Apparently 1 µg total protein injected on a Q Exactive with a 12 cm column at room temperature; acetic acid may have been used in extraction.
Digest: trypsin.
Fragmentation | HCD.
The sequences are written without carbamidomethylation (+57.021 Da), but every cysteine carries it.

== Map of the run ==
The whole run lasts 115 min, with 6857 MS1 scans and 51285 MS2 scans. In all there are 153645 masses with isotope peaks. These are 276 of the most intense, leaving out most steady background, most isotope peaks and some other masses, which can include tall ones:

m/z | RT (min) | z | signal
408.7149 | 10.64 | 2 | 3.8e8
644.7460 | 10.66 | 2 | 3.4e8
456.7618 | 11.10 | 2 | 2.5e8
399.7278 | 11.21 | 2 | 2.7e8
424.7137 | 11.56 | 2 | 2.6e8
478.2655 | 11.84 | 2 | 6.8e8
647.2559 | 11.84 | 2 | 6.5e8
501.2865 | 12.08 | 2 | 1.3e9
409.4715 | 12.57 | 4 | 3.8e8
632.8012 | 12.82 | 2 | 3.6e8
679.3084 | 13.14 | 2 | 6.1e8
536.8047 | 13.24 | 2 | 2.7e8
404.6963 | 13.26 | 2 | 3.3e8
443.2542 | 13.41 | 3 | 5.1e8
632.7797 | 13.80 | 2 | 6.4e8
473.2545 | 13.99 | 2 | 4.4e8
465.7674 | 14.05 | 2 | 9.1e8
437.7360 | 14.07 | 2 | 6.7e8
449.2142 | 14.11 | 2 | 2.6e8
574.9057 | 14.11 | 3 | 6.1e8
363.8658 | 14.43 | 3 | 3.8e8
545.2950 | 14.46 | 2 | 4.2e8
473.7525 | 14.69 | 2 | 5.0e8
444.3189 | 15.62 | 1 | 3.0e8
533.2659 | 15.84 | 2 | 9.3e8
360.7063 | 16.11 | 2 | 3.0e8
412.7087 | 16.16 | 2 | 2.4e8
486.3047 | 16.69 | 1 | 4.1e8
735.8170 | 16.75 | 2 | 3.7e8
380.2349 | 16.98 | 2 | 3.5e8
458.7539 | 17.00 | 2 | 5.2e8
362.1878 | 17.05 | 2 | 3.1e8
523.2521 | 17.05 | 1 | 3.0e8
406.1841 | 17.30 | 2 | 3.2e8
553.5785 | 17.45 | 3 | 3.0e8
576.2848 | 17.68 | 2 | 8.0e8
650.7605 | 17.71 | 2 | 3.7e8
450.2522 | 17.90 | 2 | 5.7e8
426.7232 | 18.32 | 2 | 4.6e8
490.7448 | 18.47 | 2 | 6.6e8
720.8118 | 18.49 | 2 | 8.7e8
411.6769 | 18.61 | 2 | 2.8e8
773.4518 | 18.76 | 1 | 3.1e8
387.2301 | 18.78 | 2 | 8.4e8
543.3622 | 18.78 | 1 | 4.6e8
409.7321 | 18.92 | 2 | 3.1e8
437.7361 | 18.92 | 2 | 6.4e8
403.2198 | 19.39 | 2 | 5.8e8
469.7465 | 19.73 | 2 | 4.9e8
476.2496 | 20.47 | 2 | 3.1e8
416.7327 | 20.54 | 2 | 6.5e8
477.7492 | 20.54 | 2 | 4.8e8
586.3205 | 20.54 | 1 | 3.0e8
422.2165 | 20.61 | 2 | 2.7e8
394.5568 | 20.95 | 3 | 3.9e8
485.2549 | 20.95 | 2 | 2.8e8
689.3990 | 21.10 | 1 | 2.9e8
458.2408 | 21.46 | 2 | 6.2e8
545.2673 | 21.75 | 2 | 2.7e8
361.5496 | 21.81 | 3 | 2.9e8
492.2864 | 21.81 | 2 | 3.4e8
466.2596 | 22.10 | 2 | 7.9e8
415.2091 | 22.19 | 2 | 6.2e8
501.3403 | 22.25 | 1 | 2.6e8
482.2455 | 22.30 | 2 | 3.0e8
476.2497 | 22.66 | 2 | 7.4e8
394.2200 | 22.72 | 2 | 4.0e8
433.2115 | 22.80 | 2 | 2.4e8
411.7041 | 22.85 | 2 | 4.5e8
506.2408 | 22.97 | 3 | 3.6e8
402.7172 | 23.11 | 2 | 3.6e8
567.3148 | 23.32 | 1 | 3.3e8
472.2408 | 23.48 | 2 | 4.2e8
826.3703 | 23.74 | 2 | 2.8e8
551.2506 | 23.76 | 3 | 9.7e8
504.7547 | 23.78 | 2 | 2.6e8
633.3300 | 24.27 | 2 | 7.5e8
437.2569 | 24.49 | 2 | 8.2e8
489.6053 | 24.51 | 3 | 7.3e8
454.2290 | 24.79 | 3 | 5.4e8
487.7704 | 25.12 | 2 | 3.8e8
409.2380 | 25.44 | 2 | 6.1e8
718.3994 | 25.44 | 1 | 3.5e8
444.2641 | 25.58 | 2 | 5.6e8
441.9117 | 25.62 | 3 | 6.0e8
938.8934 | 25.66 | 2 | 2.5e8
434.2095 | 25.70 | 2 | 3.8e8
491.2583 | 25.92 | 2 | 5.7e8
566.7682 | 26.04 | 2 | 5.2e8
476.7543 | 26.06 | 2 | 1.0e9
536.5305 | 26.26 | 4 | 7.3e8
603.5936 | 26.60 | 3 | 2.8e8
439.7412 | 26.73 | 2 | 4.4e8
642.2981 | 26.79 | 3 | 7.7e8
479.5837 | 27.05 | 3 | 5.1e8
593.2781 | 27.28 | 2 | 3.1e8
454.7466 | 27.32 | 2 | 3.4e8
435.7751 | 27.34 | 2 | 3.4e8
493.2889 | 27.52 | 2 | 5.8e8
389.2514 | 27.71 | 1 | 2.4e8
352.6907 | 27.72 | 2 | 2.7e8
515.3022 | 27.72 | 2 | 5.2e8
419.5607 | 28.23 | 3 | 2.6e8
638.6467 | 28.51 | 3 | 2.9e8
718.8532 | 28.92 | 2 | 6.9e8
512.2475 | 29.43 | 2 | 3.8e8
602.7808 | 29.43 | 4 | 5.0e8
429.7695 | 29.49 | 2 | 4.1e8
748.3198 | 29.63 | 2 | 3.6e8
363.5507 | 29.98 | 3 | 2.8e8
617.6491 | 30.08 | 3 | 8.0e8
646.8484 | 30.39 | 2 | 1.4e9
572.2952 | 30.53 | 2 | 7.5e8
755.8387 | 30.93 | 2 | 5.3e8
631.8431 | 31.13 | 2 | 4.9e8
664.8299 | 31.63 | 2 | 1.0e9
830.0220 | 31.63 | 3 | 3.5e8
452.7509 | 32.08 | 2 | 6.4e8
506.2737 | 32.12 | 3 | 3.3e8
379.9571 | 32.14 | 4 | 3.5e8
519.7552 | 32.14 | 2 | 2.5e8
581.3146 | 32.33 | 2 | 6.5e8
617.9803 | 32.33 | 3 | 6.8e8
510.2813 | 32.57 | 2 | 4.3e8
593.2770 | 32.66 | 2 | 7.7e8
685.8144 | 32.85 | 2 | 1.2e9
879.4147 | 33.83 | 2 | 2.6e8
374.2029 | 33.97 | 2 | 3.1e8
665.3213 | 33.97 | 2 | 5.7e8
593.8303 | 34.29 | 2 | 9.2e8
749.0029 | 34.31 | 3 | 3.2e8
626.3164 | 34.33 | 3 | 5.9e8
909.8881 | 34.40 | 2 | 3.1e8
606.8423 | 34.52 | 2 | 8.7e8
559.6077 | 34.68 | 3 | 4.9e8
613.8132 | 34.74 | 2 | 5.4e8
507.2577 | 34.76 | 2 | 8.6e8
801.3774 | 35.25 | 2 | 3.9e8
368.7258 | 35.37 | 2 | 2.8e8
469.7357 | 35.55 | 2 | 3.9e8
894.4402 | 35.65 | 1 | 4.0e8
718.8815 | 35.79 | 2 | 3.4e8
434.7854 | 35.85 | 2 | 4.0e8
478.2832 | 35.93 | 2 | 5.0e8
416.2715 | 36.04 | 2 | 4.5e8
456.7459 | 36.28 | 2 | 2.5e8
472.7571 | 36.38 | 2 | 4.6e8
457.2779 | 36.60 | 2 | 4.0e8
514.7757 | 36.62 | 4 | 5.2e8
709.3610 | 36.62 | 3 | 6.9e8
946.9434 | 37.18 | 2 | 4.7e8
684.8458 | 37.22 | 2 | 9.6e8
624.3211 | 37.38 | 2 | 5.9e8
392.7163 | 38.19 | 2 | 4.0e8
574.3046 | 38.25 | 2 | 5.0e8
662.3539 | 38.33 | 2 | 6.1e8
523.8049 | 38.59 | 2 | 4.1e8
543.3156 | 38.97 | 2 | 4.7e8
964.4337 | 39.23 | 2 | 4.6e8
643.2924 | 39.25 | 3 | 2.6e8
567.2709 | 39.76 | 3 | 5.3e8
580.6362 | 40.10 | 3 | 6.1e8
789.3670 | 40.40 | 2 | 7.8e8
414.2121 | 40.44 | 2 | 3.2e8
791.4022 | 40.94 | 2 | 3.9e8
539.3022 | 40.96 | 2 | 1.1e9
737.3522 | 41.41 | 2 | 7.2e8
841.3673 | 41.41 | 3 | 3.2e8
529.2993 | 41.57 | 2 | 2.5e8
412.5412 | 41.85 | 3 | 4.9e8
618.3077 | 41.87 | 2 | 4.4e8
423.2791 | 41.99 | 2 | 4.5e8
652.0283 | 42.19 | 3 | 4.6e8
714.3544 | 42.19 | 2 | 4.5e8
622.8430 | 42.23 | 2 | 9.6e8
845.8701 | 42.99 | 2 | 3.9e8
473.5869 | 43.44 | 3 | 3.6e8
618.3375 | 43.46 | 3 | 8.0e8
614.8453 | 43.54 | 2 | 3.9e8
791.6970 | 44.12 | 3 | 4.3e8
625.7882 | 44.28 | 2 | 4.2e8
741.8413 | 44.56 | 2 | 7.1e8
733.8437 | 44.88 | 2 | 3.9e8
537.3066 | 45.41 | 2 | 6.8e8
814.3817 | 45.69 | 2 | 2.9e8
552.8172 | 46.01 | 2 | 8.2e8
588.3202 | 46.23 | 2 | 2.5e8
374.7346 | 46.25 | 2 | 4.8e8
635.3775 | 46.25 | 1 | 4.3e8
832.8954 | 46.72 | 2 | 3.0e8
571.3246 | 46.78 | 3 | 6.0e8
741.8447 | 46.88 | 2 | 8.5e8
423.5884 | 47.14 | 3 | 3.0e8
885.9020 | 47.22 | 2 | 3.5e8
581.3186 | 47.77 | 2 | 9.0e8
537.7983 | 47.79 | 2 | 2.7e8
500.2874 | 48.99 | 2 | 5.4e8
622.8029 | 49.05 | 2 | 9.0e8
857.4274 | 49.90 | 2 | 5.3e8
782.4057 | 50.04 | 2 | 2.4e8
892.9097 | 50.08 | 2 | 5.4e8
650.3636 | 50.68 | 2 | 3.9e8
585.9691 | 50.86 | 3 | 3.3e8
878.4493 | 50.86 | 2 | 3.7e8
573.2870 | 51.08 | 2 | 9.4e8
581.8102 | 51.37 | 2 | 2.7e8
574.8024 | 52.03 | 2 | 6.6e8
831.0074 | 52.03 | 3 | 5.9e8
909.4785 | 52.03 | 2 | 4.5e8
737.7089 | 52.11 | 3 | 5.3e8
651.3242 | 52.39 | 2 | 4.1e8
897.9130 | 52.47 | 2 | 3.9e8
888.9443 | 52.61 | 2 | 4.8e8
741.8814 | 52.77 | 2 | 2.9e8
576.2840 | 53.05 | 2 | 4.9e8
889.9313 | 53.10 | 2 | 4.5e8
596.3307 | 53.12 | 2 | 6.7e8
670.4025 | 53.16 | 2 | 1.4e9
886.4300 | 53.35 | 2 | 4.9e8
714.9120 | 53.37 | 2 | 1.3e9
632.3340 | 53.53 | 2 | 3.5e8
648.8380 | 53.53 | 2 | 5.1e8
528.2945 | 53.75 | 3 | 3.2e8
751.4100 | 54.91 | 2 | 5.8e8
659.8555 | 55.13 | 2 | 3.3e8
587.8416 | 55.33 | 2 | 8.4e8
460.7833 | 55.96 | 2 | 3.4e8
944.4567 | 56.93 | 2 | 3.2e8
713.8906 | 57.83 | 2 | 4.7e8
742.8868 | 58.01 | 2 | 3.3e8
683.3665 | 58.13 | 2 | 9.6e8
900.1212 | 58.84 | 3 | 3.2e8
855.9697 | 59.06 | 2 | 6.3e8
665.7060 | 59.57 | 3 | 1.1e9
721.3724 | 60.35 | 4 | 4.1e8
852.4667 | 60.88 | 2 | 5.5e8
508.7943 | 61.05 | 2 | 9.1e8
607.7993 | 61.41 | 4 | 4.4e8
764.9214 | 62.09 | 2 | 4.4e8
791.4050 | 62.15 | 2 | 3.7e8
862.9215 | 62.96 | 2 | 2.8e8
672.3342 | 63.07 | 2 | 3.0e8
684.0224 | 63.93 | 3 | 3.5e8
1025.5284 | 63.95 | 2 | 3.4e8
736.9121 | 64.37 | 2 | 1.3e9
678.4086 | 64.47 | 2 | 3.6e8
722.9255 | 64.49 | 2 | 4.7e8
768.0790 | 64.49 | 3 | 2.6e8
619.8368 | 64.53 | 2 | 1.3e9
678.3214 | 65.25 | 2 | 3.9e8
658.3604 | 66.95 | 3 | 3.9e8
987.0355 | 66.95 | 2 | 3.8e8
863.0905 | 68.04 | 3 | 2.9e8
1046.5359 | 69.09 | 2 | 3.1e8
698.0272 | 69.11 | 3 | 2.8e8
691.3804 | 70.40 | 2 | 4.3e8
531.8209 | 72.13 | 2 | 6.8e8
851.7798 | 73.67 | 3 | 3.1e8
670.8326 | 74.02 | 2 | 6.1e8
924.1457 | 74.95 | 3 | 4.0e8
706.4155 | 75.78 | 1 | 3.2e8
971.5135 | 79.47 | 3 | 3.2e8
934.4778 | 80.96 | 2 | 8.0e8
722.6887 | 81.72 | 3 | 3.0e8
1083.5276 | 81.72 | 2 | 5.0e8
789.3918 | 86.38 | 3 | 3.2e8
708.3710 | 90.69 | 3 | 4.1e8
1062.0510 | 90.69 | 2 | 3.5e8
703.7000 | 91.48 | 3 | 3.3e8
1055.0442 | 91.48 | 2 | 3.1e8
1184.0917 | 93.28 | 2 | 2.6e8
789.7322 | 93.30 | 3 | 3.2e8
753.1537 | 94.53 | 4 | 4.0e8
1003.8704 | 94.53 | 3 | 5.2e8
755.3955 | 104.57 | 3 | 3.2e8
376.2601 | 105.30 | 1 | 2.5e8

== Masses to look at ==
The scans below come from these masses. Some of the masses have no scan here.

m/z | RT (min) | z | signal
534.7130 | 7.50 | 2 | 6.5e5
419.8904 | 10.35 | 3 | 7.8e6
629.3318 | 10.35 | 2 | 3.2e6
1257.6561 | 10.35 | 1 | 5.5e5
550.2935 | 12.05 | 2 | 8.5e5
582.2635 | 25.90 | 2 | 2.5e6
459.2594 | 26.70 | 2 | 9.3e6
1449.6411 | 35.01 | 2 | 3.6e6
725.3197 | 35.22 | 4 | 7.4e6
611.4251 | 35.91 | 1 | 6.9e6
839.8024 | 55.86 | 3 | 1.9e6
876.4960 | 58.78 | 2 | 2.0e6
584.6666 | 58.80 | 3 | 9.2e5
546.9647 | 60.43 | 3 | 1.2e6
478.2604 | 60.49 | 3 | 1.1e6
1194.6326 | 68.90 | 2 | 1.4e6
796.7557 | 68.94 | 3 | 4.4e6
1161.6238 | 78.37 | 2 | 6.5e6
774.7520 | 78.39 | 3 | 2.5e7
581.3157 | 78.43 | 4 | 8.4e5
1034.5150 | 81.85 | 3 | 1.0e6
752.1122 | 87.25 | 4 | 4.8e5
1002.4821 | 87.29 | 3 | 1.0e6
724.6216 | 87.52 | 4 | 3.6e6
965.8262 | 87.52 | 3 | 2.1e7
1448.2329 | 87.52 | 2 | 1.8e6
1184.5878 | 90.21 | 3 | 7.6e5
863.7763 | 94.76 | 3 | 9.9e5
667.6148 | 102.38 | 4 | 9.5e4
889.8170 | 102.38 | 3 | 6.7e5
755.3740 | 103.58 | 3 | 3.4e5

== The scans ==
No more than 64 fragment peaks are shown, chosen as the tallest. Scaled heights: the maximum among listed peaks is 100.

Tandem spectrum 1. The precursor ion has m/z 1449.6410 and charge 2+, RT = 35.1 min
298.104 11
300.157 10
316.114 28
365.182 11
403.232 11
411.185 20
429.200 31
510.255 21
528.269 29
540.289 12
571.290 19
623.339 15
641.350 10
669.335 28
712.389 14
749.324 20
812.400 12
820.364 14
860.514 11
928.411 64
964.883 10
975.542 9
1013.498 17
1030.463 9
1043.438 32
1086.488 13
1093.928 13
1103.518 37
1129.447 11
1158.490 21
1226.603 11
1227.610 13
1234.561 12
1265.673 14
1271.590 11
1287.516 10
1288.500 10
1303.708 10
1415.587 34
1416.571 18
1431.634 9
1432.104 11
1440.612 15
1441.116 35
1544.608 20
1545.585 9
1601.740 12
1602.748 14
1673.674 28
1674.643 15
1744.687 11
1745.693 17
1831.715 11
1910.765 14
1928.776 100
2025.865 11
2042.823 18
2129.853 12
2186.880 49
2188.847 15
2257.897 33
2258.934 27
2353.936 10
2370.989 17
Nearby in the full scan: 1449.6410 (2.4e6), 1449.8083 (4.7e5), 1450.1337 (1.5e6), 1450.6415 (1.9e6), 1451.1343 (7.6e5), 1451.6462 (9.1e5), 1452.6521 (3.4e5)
Labelled peaks:
403.23  y3
540.29  y4
669.34  y5
928.41  y8
1043.44  y9
1287.52  y11
1415.59  y13
1544.61  y14
1673.67  y15
1744.69  y16
1831.72  y17
1928.78  y18
964.88  y18++
2042.82  y19
2129.85  y20
2186.88  y21
1093.93  y21++
2257.90  y22
1129.45  y22++
2370.99  y23
316.11  b3
429.20  b4
528.27  b5
641.35  b6
712.39  b7
1910.77  y18-H2O
2353.94  y23-NH3
298.10  b3-H2O
411.19  b4-H2O
510.26  b5-H2O
623.34  b6-H2O
1440.61  p-H2O++
1441.12  p-NH3++
300.16  internal GEI
1745.69  y16 isotope
Proposed sequence: EGEIVLAGSNPSAEEGAEDDGSDEHVER
Conf.: 0.90

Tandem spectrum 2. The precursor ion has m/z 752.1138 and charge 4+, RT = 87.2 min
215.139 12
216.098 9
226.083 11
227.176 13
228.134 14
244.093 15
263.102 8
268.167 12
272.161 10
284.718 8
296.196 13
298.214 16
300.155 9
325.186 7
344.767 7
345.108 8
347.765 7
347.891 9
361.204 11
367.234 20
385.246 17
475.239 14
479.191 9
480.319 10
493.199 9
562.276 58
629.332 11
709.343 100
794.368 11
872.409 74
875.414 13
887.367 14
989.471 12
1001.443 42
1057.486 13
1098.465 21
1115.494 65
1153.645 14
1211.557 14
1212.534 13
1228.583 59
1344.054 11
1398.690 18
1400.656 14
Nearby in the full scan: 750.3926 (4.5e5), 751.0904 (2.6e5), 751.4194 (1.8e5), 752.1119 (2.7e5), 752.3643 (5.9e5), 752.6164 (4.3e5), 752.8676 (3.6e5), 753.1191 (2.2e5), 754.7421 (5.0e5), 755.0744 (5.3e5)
Labelled peaks:
361.20  y2
475.24  y3
562.28  y4
709.34  y5
872.41  y6
1001.44  y7
1115.49  y8
1228.58  y9
1398.69  y11
298.21  b3
385.25  b4
1098.47  y8-NH3
1211.56  y9-NH3
367.23  b4-H2O
480.32  b5-H2O
216.10  internal DQ-CO
227.18  internal LL
228.13  internal LN
244.09  internal DQ
263.10  internal FD
272.16  internal SLA
345.11  internal DGGD
Proposed sequence: ALLSLATSSGSFDGGDQGLLNEYFSNWR
Conf.: 0.90

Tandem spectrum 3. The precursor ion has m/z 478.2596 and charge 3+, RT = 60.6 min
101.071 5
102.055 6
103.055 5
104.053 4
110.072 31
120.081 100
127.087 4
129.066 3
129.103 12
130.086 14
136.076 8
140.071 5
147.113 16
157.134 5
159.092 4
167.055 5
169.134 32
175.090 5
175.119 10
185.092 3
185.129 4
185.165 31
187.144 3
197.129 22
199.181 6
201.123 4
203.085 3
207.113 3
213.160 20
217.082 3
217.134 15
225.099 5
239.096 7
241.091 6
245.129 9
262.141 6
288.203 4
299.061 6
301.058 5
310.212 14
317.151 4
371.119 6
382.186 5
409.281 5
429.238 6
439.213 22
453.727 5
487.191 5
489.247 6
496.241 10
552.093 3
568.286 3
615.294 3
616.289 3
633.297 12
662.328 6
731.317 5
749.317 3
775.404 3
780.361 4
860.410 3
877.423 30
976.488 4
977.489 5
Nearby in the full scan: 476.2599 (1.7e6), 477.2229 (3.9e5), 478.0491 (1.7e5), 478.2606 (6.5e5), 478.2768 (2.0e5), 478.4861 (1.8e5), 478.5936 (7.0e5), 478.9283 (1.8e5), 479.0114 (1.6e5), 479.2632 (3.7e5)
Labelled peaks:
147.11  y1
262.14  y2
496.24  y4
633.30  y5
317.15  y5++
780.36  y6
877.42  y7
439.21  y7++
976.49  y8
429.24  y11+++
245.13  b2
129.10  y1-H2O
130.09  y1-NH3
615.29  y5-H2O
860.41  y7-NH3
217.13  a2
169.13  internal PV-CO
185.17  internal VL-CO
197.13  internal PV
213.16  internal VL
225.10  internal HS
310.21  internal PVL
382.19  internal PFH
409.28  internal PVLV
487.19  internal HSFD
616.29  internal PFHSF
731.32  internal PFHSFD
110.07  immonium H
120.08  immonium F
Proposed sequence: FPVLVPFHSFDK
Conf.: 0.99

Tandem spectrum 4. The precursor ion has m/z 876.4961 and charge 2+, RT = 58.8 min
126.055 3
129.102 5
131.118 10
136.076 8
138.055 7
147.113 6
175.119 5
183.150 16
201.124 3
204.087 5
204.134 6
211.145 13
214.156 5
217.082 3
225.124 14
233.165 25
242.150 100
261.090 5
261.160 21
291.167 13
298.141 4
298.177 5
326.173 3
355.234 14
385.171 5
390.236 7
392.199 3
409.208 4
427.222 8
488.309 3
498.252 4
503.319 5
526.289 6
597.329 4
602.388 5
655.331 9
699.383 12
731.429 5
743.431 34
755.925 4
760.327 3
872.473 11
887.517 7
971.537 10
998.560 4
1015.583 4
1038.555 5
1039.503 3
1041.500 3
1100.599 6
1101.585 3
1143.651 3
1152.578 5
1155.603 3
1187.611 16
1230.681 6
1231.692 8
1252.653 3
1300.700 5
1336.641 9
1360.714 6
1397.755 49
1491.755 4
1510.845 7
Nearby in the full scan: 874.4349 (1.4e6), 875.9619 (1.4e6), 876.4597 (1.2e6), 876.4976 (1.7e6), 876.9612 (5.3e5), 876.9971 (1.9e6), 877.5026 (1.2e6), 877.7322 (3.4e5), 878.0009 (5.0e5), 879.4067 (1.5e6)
Labelled peaks:
147.11  y1
488.31  y4
743.43  y7
872.47  y8
971.54  y9
1187.61  y11
1300.70  y12
1397.76  y13
699.38  y13++
1510.85  y14
755.93  y14++
242.15  b2
355.23  b3
129.10  y1-H2O
225.12  b2-NH3
214.16  a2
183.15  internal IP-CO
201.12  internal LS
211.15  internal IP
217.08  internal SE
298.14  internal EPA
298.18  internal PLS
326.17  internal VEP
385.17  internal EPAS
427.22  internal PLSE
526.29  internal PLSEV
597.33  internal PASEIV
655.33  internal PLSEVE
Proposed sequence: IQIPLSEVEPASEIVK
Conf.: 0.99
Further peaks fit a co-eluting peptide: FIMESGAQGVEVIVSGK (2+), giving y2 204.13, b2 261.16, y3 291.17, y4 390.24, b3 392.20, y5 503.32, y6 602.39, y7 731.43, y9 887.52, y10 1015.58

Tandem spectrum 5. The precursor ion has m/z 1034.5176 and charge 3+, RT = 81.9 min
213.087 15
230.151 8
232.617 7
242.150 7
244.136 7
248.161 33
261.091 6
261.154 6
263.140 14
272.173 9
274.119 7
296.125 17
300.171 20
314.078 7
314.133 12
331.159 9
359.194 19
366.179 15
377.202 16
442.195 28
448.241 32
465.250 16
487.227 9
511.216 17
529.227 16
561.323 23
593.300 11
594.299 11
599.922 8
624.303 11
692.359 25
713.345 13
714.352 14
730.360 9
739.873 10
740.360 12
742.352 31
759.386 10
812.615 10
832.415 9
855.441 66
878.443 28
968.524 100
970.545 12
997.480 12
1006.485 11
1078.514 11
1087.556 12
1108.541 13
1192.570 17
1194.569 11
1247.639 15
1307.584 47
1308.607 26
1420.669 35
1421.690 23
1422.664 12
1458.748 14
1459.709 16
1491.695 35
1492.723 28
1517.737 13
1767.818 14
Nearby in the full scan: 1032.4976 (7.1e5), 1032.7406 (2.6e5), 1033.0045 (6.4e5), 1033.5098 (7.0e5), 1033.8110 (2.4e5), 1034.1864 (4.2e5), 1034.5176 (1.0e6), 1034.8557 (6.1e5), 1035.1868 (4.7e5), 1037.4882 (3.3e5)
Labelled peaks:
248.16  y2
377.20  y3
448.24  y4
561.32  y5
692.36  y6
878.44  y7
1006.49  y8
1192.57  y10
1307.58  y11
1420.67  y12
1491.70  y13
366.18  b3
465.25  b4
742.35  b6
855.44  b7
968.52  b8
230.15  y2-H2O
359.19  y3-H2O
739.87  b13-H2O++
740.36  b13-NH3++
832.42  b15-NH3++
714.35  a6
213.09  internal PD
296.13  internal PDT-H2O
314.13  internal PDT
442.20  internal PDTQ
529.23  internal PDTQS
Proposed sequence: IDHVNYLLPDTQSLALDDAQWMLAETK selected as M+1
Conf.: 0.98

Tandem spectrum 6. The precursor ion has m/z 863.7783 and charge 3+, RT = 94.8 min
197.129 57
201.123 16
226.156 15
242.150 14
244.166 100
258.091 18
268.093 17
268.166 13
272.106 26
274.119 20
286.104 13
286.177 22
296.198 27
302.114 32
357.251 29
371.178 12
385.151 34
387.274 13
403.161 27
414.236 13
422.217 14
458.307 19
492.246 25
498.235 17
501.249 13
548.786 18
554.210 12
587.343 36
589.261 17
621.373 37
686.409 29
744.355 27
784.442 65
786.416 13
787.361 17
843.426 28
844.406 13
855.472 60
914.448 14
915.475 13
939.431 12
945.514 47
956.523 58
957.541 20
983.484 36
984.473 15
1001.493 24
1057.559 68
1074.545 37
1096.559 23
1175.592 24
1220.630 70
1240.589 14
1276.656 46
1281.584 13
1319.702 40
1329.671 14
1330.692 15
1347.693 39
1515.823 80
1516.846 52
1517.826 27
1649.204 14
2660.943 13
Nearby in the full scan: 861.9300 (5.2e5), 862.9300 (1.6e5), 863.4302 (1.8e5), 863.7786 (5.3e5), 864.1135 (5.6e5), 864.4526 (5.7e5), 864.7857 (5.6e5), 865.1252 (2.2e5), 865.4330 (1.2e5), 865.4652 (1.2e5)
Labelled peaks:
387.27  y3
458.31  y4
621.37  y5
784.44  y6
855.47  y7
956.52  y8
1057.56  y9
1220.63  y10
1319.70  y11
1515.82  y13
302.11  b2
403.16  b3
787.36  b7
385.15  b3-H2O
498.24  b4-H2O
274.12  a2
268.17  internal TLA-H2O
286.18  internal TLA
296.20  internal VPV
Proposed sequence: DWTLAEASTVPVVYTTAYYALVR
Conf.: 0.99

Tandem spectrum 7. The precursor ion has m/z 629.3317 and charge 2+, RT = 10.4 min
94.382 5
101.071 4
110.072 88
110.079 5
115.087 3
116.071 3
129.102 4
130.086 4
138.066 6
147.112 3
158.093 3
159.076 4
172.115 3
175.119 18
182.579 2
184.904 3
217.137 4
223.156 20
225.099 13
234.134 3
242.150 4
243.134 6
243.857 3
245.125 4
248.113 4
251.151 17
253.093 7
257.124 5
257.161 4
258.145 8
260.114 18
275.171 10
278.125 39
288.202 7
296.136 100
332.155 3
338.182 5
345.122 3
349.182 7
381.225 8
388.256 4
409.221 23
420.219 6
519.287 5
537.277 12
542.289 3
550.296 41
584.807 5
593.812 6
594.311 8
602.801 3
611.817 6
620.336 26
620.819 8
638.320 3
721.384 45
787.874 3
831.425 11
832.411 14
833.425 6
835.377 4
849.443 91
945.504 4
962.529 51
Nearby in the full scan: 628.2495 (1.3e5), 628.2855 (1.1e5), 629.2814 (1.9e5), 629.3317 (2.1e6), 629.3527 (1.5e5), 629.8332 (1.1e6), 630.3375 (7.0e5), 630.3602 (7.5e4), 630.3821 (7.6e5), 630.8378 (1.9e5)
Labelled peaks:
175.12  y1
349.18  y3
420.22  y4
519.29  y5
620.34  y6
721.38  y7
849.44  y8
962.53  y9
550.30  y10++
593.81  y11++
159.08  b2
296.14  b3
409.22  b4
537.28  b5
638.32  b6
158.09  y1-NH3
245.13  y2-NH3
332.16  y3-NH3
831.43  y8-H2O
832.41  y8-NH3
945.50  y9-NH3
584.81  y11-H2O++
278.13  b3-H2O
381.23  a4
620.82  p-NH3++
223.16  internal HI-CO
225.10  internal SH
242.15  internal IQ
251.15  internal HI
258.15  internal VAS
338.18  internal SHI
101.07  immonium Q
110.07  immonium H
594.31  y11++ isotope
Proposed sequence: ASHIQTTVASSR
Conf.: 0.99

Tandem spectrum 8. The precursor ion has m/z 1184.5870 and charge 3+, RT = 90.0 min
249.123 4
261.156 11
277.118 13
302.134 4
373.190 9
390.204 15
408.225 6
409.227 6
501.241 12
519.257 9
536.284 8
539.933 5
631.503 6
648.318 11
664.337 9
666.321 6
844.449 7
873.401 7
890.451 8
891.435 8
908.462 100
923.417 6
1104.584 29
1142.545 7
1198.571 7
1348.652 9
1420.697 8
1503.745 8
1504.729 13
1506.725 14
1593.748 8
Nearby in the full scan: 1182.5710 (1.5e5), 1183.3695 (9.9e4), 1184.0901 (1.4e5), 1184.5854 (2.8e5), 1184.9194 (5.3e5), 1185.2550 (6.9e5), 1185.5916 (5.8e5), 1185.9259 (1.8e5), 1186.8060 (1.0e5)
Labelled peaks:
261.16  y2
408.23  y3
536.28  y4
664.34  y5
908.46  y7
1104.58  y9
1348.65  y11
1506.73  y13
1593.75  y14
277.12  b2
390.20  b3
1503.75  b14
519.26  y4-NH3
891.44  y7-NH3
666.32  y11-NH3++
249.12  a2
373.19  internal PFQ
648.32  internal PFQQF
Proposed sequence: FELLSLADNTVGWGPLASSSSADEPVPFQQFNK
Conf.: 0.90

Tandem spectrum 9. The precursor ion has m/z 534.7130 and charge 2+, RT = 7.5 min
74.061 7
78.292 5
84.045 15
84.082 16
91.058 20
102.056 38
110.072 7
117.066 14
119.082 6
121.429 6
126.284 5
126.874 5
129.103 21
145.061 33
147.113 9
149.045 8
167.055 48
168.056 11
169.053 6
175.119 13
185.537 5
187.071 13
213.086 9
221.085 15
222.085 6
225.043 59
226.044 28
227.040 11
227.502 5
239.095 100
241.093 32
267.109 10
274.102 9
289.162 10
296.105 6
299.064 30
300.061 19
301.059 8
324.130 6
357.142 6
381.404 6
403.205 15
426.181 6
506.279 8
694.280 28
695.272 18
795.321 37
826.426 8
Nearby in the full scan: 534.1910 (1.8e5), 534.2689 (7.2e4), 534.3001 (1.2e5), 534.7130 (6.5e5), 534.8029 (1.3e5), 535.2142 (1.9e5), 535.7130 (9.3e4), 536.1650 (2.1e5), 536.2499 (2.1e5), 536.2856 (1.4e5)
Labelled peaks:
175.12  y1
289.16  y2
403.21  y3
694.28  y5
795.32  y6
145.06  b2
274.10  b3
357.14  b4-H2O
117.07  a2
74.06  immonium T
84.05  immonium E-H2O
102.06  immonium E
Proposed sequence: SGETCMNNR
Conf.: 0.99

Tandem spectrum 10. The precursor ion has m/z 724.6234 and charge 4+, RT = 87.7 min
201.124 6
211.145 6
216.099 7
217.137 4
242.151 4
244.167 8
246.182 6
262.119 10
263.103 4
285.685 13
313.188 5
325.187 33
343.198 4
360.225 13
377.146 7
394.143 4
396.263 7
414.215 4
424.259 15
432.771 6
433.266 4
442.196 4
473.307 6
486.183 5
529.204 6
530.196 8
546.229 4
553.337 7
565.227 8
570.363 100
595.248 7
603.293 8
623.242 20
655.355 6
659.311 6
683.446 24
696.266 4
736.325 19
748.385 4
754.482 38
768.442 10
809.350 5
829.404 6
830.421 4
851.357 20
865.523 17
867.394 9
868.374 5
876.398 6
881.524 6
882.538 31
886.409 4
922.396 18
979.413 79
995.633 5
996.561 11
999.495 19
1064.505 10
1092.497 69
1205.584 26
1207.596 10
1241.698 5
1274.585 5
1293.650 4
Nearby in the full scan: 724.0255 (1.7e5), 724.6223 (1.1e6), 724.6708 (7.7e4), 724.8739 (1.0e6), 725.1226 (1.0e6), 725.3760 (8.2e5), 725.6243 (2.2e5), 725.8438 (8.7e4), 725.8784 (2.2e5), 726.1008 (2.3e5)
Labelled peaks:
246.18  y2
360.23  y3
473.31  y4
570.36  y5
285.69  y5++
683.45  y6
754.48  y7
882.54  y8
995.63  y9
1241.70  y11
486.18  b4
623.24  b5
736.33  b6
851.36  b7
922.40  b8
979.41  b9
1092.50  b10
1205.58  b11
603.29  b11++
343.20  y3-NH3
553.34  y5-NH3
865.52  y8-NH3
433.27  y8-NH3++
1274.59  b12-H2O
876.40  b16-H2O++
595.25  a5
1064.51  a10
201.12  internal LS
211.15  internal LP
216.10  internal TN
242.15  internal IQ
262.12  internal NF
263.10  internal FD
313.19  internal IQA
325.19  internal PLN
377.15  internal NFD
394.14  internal FDM
424.26  internal PLNV
Proposed sequence: [+42.0106]-ADQEHIDAGLLSTNFDMIQALPLNVK
Conf.: 0.99

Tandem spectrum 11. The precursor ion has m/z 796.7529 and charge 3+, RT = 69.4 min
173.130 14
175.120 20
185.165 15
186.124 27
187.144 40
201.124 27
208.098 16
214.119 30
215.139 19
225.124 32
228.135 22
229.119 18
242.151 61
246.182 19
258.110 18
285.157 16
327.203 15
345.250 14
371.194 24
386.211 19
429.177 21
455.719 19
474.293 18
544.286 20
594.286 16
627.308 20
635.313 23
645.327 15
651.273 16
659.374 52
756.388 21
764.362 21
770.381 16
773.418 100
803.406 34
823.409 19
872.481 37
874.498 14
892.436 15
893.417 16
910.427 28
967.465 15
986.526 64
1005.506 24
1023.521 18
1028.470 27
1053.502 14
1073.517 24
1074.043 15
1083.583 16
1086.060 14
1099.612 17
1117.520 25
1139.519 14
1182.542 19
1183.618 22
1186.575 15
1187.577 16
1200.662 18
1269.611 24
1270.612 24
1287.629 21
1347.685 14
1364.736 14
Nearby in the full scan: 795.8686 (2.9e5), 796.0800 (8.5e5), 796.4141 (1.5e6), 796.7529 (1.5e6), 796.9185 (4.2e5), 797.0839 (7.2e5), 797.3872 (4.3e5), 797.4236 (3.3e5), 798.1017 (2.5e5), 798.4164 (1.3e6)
Labelled peaks:
175.12  y1
386.21  y3
544.29  y5
645.33  y6
803.41  y8
1053.50  y10
1182.54  y11
285.16  b3
Proposed sequence: GLNLLINNAGLIESYGTTSAPNR
Conf.: 0.90
Further peaks fit a co-eluting peptide: LQESEVHSIYTLNVNGQEVVK (3+), giving b2 242.15, y2 246.18, y3 345.25, b3 371.19, y4 474.29, y6 659.37, y7 773.42, y8 872.48, b8 910.43, y9 986.53, b9 1023.52, y10 1099.61, b10 1186.58, y11 1200.66, b11 1287.63

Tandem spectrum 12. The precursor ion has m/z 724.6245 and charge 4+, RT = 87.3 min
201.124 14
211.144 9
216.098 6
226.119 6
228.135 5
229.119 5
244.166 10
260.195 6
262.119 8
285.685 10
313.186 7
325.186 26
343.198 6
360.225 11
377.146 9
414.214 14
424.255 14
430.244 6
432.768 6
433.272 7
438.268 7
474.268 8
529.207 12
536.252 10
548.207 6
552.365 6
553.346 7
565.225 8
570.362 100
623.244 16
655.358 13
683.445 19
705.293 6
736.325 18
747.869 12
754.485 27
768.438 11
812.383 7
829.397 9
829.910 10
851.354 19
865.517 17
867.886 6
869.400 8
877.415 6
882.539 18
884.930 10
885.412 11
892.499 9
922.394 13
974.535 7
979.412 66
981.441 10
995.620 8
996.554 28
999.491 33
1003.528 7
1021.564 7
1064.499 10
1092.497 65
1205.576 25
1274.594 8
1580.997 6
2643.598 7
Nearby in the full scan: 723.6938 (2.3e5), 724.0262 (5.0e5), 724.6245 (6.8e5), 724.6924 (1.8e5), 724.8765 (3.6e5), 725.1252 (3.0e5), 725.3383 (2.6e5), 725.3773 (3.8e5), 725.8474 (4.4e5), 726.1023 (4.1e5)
Same precursor as scan 10 and at about the same time. The peaks in common include scan 10's b11, y3, y5, y5++, y6, y7, y8 and y9.
Labelled peaks:
360.23  y3
570.36  y5
285.69  y5++
683.45  y6
754.49  y7
882.54  y8
995.62  y9
623.24  b5
736.33  b6
851.35  b7
922.39  b8
979.41  b9
1092.50  b10
1205.58  b11
885.41  b16++
343.20  y3-NH3
865.52  y8-NH3
1274.59  b12-H2O
1064.50  a10
201.12  internal LS
211.14  internal LP
216.10  internal TN
228.14  internal LN
229.12  internal ID
262.12  internal NF
313.19  internal IQA
325.19  internal PLN
377.15  internal NFD
424.26  internal PLNV
438.27  internal LPLN
Proposed sequence: [+42.0106]-ADQEHIDAGLLSTNFDMIQALPLNVK
Conf.: 0.99

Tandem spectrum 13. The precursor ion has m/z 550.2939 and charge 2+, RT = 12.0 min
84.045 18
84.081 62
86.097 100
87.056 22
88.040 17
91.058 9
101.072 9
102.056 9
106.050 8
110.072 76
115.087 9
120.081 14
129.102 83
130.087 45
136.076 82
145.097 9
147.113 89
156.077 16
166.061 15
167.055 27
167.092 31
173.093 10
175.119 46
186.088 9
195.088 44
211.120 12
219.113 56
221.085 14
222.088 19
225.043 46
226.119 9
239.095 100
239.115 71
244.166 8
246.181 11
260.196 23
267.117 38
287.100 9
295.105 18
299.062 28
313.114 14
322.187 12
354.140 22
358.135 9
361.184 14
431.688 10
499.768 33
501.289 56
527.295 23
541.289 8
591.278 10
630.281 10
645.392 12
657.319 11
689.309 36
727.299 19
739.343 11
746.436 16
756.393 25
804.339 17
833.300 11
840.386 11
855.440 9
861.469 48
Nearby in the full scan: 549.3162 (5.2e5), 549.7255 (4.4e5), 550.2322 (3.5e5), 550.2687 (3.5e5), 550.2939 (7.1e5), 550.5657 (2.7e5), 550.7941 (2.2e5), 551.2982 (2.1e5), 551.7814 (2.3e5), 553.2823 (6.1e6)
Labelled peaks:
147.11  y1
260.20  y2
645.39  y7
746.44  y8
861.47  y9
499.77  y10++
239.12  b2
354.14  b3
727.30  b8
840.39  b9
129.10  y1-H2O
130.09  y1-NH3
211.12  a2
541.29  p-H2O++
186.09  internal GGA
84.08  immonium K-NH3
86.10  immonium L/I
88.04  immonium D
110.07  immonium H
Proposed sequence: THDTSGGALLK
Conf.: 0.99

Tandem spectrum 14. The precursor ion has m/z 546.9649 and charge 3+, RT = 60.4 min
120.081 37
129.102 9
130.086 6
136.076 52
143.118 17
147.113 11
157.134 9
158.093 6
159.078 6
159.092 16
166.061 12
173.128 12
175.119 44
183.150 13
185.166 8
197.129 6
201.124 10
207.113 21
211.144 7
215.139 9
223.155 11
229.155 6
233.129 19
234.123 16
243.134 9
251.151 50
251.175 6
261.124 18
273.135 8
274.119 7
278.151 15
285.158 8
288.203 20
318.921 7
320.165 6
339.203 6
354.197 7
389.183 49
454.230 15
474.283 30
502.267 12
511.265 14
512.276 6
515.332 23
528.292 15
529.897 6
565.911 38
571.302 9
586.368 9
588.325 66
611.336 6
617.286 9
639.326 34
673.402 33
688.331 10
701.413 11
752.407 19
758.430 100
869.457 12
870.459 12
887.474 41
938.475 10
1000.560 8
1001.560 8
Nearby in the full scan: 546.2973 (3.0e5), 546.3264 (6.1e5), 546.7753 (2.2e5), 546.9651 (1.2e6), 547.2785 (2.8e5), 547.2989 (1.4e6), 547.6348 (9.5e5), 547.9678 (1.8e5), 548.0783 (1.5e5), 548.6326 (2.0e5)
Labelled peaks:
175.12  y1
288.20  y2
474.28  y3
588.33  y4
701.41  y5
758.43  y6
887.47  y7
1000.56  y8
251.15  b2
511.27  b4
639.33  b5
320.17  b5++
752.41  b6
938.48  b8
158.09  y1-NH3
571.30  y4-NH3
869.46  y7-H2O
223.16  a2
215.14  internal LE-CO
233.13  internal PY-CO
243.13  internal LE
261.12  internal PY
285.16  internal GLN
389.18  internal PYQ
502.27  internal PYQL
688.33  internal PYQLEG
136.08  immonium Y
159.09  immonium W
870.46  y7-H2O isotope
1001.56  y8 isotope
Proposed sequence: LHPYQLEGLNWLR
Conf.: 0.50
Other possibilities: LHPYQLEGINWLR, 0.50
I/L variants: identical fragment masses.

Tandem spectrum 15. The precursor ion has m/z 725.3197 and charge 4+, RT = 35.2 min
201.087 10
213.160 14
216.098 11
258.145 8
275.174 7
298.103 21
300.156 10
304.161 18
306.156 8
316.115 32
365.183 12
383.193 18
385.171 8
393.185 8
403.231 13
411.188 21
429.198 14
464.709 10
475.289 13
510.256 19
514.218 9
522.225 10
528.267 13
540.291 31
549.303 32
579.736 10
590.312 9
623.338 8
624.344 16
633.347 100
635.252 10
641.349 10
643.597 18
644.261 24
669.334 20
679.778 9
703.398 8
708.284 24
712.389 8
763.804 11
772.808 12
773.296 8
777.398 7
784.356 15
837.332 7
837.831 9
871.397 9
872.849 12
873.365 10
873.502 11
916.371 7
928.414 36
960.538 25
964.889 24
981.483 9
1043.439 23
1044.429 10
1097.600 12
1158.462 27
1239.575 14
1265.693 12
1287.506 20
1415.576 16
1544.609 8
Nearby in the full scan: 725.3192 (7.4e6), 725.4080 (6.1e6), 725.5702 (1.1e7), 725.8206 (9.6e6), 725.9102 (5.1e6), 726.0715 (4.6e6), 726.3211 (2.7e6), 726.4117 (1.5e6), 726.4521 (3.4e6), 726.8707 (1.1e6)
Same neutral mass as scan 1, at another charge and at about the same time. The peaks in common include that scan's y4, y5, y8, y9, y11, y13, y14 and y18++.
Labelled peaks:
304.16  y2
403.23  y3
540.29  y4
669.33  y5
784.36  y6
871.40  y7
928.41  y8
464.71  y8++
1043.44  y9
522.23  y9++
1158.46  y10
579.74  y10++
1287.51  y11
644.26  y11++
679.78  y12++
1415.58  y13
708.28  y13++
1544.61  y14
772.81  y14++
837.33  y15++
872.85  y16++
916.37  y17++
964.89  y18++
643.60  y18+++
316.12  b3
429.20  b4
528.27  b5
641.35  b6
712.39  b7
635.25  y11-H2O++
763.80  y14-H2O++
298.10  b3-H2O
411.19  b4-H2O
510.26  b5-H2O
623.34  b6-H2O
201.09  internal AE
213.16  internal IV
216.10  internal AGS
300.16  internal GEI
385.17  internal PSAE
514.22  internal PSAEE
837.83  y15++ isotope
Proposed sequence: EGEIVLAGSNPSAEEGAEDDGSDEHVER
Conf.: 0.99

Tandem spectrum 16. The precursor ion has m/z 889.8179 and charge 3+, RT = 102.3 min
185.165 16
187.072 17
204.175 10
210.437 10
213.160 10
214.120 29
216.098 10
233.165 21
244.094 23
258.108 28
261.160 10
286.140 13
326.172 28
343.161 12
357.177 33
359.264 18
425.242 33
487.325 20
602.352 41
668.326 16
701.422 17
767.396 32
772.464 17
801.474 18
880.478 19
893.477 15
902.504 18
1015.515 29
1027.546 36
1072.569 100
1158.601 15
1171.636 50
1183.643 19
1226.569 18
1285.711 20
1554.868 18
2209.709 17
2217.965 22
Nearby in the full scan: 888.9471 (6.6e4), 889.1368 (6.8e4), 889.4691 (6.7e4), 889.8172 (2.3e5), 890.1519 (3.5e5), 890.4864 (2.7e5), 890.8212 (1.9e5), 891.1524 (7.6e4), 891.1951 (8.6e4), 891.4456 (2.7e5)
Labelled peaks:
359.26  y3
487.33  y4
602.35  y5
701.42  y6
772.46  y7
1072.57  y10
1171.64  y11
214.12  b2
343.16  b3
668.33  b6
767.40  b7
880.48  b8
1027.55  b9
1183.64  b11
185.17  internal LV-CO
187.07  internal GE
213.16  internal LV
216.10  internal NE-CO
233.17  internal LF-CO
244.09  internal NE
258.11  internal GEA
261.16  internal LF
286.14  internal VGE
326.17  internal PDL
357.18  internal DQL
425.24  internal PDLV
Proposed sequence: VNEPDLVLFVGEALVGNEAVDQLVK
Conf.: 0.99

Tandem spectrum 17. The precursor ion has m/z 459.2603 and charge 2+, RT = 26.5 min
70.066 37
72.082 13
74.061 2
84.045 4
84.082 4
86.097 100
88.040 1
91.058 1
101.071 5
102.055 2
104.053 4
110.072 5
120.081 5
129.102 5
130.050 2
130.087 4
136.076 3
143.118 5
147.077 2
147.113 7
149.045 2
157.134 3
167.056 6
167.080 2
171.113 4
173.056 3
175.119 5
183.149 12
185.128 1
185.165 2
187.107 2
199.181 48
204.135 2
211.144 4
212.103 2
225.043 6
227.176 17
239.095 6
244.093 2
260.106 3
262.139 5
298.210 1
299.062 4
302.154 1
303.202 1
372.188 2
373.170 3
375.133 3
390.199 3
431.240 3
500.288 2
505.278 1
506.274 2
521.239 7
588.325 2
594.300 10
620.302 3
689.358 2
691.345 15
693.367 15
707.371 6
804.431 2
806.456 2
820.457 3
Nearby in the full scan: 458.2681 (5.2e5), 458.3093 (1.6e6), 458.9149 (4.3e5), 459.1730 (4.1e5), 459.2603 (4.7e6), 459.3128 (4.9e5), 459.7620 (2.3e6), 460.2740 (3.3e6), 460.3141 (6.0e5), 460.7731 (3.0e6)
Labelled peaks:
147.11  y1
262.14  y2
390.20  y3
521.24  y4
620.30  y5
691.35  y6
804.43  y7
227.18  b2
298.21  b3
129.10  y1-H2O
130.09  y1-NH3
372.19  y3-H2O
373.17  y3-NH3
199.18  a2
143.12  internal AV-CO
157.13  internal IA-CO
171.11  internal AV
185.13  internal IA
244.09  internal QD
260.11  internal MQ
302.15  internal AVM
375.13  internal MQD
72.08  immonium V
84.05  immonium Q-NH3
84.08  immonium K-NH3
86.10  immonium L/I
88.04  immonium D
101.07  immonium Q
104.05  immonium M
Proposed sequence: LIAVMQDK
Conf.: 0.99

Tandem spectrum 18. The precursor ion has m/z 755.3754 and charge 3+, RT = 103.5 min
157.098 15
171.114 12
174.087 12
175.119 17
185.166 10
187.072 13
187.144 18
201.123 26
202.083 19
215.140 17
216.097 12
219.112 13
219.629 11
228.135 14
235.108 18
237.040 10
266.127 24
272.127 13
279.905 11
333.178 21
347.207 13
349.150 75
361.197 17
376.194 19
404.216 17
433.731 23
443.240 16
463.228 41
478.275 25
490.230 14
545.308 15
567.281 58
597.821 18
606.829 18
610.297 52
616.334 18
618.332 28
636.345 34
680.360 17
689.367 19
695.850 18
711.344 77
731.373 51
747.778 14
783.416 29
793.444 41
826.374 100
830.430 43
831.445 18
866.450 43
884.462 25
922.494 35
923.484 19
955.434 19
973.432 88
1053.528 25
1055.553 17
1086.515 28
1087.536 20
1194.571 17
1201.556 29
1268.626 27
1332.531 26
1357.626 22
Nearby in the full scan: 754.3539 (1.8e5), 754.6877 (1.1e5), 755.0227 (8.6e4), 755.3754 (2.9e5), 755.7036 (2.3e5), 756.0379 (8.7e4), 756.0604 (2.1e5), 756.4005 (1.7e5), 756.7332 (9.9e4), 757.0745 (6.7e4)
Labelled peaks:
175.12  y1
376.19  y3
463.23  y4
610.30  y5
711.34  y6
826.37  y7
973.43  y8
1086.52  y9
1201.56  y10
1357.63  y12
202.08  b2
349.15  b3
689.37  b7
955.43  y8-H2O
174.09  a2
228.14  internal GAV
272.13  internal GVD
Proposed sequence: NSFIGAVFAGVDLFDTFSNSR
Conf.: 0.99

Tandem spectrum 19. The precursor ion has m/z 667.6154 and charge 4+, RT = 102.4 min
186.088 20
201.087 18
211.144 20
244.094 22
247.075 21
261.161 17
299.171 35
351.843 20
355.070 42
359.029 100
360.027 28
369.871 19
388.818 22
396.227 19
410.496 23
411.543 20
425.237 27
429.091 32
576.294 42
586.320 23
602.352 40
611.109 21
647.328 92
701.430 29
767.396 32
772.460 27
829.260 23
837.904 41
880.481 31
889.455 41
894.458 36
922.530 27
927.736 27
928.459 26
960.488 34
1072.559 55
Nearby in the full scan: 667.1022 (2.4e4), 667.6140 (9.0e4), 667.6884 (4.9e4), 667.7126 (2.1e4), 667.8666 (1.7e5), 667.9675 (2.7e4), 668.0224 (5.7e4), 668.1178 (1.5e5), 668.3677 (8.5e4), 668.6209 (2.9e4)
Same neutral mass as scan 16, in a different charge state and at about the same time. Shared peaks include that scan's b7, b8, y5, y7 and y10.
Labelled peaks:
602.35  y5
772.46  y7
1072.56  y10
586.32  y11++
767.40  b7
880.48  b8
Proposed sequence: VNEPDLVLFVGEALVGNEAVDQLVK
Conf.: 0.90

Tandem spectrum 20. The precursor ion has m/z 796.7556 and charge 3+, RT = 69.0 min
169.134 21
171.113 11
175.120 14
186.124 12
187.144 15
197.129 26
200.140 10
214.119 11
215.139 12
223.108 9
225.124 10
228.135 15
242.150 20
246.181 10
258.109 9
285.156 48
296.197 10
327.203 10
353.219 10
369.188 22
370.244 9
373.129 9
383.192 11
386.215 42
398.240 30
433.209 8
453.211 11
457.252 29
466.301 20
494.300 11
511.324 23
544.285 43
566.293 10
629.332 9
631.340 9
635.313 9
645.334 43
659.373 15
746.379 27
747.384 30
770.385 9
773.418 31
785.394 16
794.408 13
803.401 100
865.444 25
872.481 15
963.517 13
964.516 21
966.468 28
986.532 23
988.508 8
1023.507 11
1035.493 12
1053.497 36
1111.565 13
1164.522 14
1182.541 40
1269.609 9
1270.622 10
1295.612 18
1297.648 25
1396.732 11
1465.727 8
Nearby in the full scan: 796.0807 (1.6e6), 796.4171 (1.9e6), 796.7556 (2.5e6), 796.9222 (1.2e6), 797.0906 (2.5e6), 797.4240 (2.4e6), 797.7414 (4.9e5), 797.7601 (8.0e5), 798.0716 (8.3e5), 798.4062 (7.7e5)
The same precursor as scan 11 and at about the same time. The peaks in common include scan 11's b3, y1, y3, y5, y6, y8, y10 and y11.
Labelled peaks:
175.12  y1
386.22  y3
457.25  y4
544.29  y5
645.33  y6
746.38  y7
803.40  y8
966.47  y9
1053.50  y10
1182.54  y11
1295.61  y12
1465.73  y14
171.11  b2
285.16  b3
398.24  b4
511.32  b5
369.19  y3-NH3
785.39  y8-H2O
1035.49  y10-H2O
1164.52  y11-H2O
494.30  b5-NH3
370.24  a4
200.14  internal LN-CO
228.14  internal LN
Proposed sequence: GLNLLINNAGLIESYGTTSAPNR
Conf.: 0.99
Further peaks fit a co-eluting peptide: LQESEVHSIYTLNVNGQEVVK (3+), giving b2 242.15, y2 246.18, y6 659.37, y7 773.42, y8 872.48, y9 986.53, b9 1023.51

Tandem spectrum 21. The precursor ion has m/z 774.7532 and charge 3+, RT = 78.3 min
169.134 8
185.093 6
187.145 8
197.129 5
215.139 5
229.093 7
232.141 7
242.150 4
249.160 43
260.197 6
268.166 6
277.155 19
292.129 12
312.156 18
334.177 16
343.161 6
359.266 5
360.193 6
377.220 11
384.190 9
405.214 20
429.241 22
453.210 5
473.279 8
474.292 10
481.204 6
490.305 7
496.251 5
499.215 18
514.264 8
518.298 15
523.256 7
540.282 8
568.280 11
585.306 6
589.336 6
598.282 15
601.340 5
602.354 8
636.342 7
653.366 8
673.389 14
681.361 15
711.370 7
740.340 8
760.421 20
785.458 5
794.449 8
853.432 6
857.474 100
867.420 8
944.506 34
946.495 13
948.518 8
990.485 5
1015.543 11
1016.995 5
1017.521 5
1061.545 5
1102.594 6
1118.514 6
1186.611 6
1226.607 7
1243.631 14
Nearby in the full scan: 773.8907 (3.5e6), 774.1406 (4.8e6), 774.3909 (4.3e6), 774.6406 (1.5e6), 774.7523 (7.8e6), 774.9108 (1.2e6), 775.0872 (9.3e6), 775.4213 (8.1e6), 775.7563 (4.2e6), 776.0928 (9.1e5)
Labelled peaks:
260.20  y2
359.27  y3
474.29  y4
602.35  y5
673.39  y6
760.42  y7
857.47  y8
429.24  y8++
944.51  y9
1015.54  y10
1186.61  y12
1243.63  y13
277.16  b2
334.18  b3
405.21  b4
568.28  b5
681.36  b6
794.45  b7
1226.61  y13-NH3
948.52  b9-H2O
249.16  a2
377.22  a4
540.28  a5
653.37  a6
185.09  internal SP
187.15  internal TL-CO
197.13  internal TL-H2O
215.14  internal TL
229.09  internal GGN
242.15  internal LGA
292.13  internal GAY
343.16  internal QDV
384.19  internal PSAQ
499.22  internal PSAQD
598.28  internal PSAQDV
Proposed sequence: YLGAYLLATLGGNASPSAQDVLK
Conf.: 0.99

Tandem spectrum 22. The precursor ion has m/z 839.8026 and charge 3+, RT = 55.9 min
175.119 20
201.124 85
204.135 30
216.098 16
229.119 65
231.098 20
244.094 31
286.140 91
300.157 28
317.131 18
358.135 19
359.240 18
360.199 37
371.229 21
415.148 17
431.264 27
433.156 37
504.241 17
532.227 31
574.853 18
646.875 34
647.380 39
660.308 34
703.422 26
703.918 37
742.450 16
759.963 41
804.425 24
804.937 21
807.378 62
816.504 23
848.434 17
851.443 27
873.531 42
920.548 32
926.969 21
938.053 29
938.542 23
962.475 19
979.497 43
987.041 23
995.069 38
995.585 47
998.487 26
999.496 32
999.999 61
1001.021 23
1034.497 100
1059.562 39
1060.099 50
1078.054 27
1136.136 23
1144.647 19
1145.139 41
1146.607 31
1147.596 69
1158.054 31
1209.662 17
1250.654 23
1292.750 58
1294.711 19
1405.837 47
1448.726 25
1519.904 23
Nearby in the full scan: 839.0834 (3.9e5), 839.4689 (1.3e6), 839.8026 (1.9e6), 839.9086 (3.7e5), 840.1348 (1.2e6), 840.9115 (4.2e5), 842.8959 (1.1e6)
Labelled peaks:
204.14  y2
431.26  y4
742.45  y7
574.85  y10++
1292.75  y12
646.88  y12++
1405.84  y13
703.42  y13++
759.96  y14++
816.50  y15++
873.53  y16++
938.05  y17++
995.07  y18++
1144.65  y21++
229.12  b2
286.14  b3
998.49  b9
987.04  b18++
1136.14  y21-NH3++
201.12  a2
300.16  internal EGL
358.14  internal NEN
371.23  internal LIGS
647.38  y12++ isotope
703.92  y13++ isotope
999.50  b9 isotope
1145.14  y21++ isotope
Proposed sequence: VEGLENENLLIGSHLRPTINIGK selected as M+1
Conf.: 0.99

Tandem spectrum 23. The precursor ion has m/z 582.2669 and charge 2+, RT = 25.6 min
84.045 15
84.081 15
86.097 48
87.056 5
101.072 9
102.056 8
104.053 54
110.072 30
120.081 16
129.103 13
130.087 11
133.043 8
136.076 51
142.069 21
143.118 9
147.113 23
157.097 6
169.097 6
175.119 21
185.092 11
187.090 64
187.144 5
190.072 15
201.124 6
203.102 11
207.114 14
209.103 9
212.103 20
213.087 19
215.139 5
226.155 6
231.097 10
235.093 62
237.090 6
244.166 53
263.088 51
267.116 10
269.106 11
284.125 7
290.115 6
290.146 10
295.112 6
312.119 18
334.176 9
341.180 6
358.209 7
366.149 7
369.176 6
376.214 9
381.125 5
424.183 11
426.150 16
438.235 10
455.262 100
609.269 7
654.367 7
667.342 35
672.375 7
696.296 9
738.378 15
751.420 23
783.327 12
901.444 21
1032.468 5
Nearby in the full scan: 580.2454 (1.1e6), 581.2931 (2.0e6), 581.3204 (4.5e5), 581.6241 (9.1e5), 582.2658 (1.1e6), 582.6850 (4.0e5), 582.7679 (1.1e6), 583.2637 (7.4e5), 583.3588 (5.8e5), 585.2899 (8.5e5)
Labelled peaks:
147.11  y1
244.17  y2
358.21  y3
455.26  y4
667.34  y6
334.18  y6++
738.38  y7
901.44  y8
263.09  b2
426.15  b3
129.10  y1-H2O
130.09  y1-NH3
226.16  y2-H2O
341.18  y3-NH3
438.24  y4-NH3
235.09  a2
169.10  internal AP
185.09  internal PD-CO
212.10  internal PN
213.09  internal PD
267.12  internal MY-CO
284.13  internal APD
295.11  internal MY
366.15  internal MYA
424.18  internal PDPN
84.08  immonium K-NH3
87.06  immonium N
104.05  immonium M
136.08  immonium Y
Proposed sequence: MMYAPDPNPK
Conf.: 0.99

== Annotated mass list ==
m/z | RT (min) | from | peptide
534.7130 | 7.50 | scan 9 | SGETCMNNR
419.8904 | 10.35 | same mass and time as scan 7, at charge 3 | ASHIQTTVASSR
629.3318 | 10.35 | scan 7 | ASHIQTTVASSR
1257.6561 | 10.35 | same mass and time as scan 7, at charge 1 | ASHIQTTVASSR
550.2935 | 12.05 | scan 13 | THDTSGGALLK
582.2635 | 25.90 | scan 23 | MMYAPDPNPK
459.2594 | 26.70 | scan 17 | LIAVMQDK
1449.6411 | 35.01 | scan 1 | EGEIVLAGSNPSAEEGAEDDGSDEHVER
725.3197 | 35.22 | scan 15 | EGEIVLAGSNPSAEEGAEDDGSDEHVER
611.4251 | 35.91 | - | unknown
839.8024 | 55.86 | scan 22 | VEGLENENLLIGSHLRPTINIGK selected as M+1
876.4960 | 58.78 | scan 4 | IQIPLSEVEPASEIVK
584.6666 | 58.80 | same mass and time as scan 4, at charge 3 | IQIPLSEVEPASEIVK
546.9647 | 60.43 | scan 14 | LHPYQLEGLNWLR (I or L uncertain)
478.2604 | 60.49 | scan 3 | FPVLVPFHSFDK
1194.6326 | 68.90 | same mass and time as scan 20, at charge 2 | GLNLLINNAGLIESYGTTSAPNR
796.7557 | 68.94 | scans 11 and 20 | GLNLLINNAGLIESYGTTSAPNR
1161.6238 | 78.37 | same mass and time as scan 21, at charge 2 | YLGAYLLATLGGNASPSAQDVLK
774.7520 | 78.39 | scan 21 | YLGAYLLATLGGNASPSAQDVLK
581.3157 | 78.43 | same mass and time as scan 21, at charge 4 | YLGAYLLATLGGNASPSAQDVLK
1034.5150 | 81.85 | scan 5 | IDHVNYLLPDTQSLALDDAQWMLAETK selected as M+1
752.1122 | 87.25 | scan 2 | ALLSLATSSGSFDGGDQGLLNEYFSNWR
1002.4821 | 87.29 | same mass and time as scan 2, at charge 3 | ALLSLATSSGSFDGGDQGLLNEYFSNWR
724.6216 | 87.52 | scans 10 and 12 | [+42.0106]-ADQEHIDAGLLSTNFDMIQALPLNVK
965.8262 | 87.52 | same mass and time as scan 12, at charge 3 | [+42.0106]-ADQEHIDAGLLSTNFDMIQALPLNVK
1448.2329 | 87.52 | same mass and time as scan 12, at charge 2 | [+42.0106]-ADQEHIDAGLLSTNFDMIQALPLNVK
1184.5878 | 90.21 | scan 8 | FELLSLADNTVGWGPLASSSSADEPVPFQQFNK
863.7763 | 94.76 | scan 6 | DWTLAEASTVPVVYTTAYYALVR
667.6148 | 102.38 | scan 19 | VNEPDLVLFVGEALVGNEAVDQLVK
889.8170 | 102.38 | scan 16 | VNEPDLVLFVGEALVGNEAVDQLVK
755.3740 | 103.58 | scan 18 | NSFIGAVFAGVDLFDTFSNSR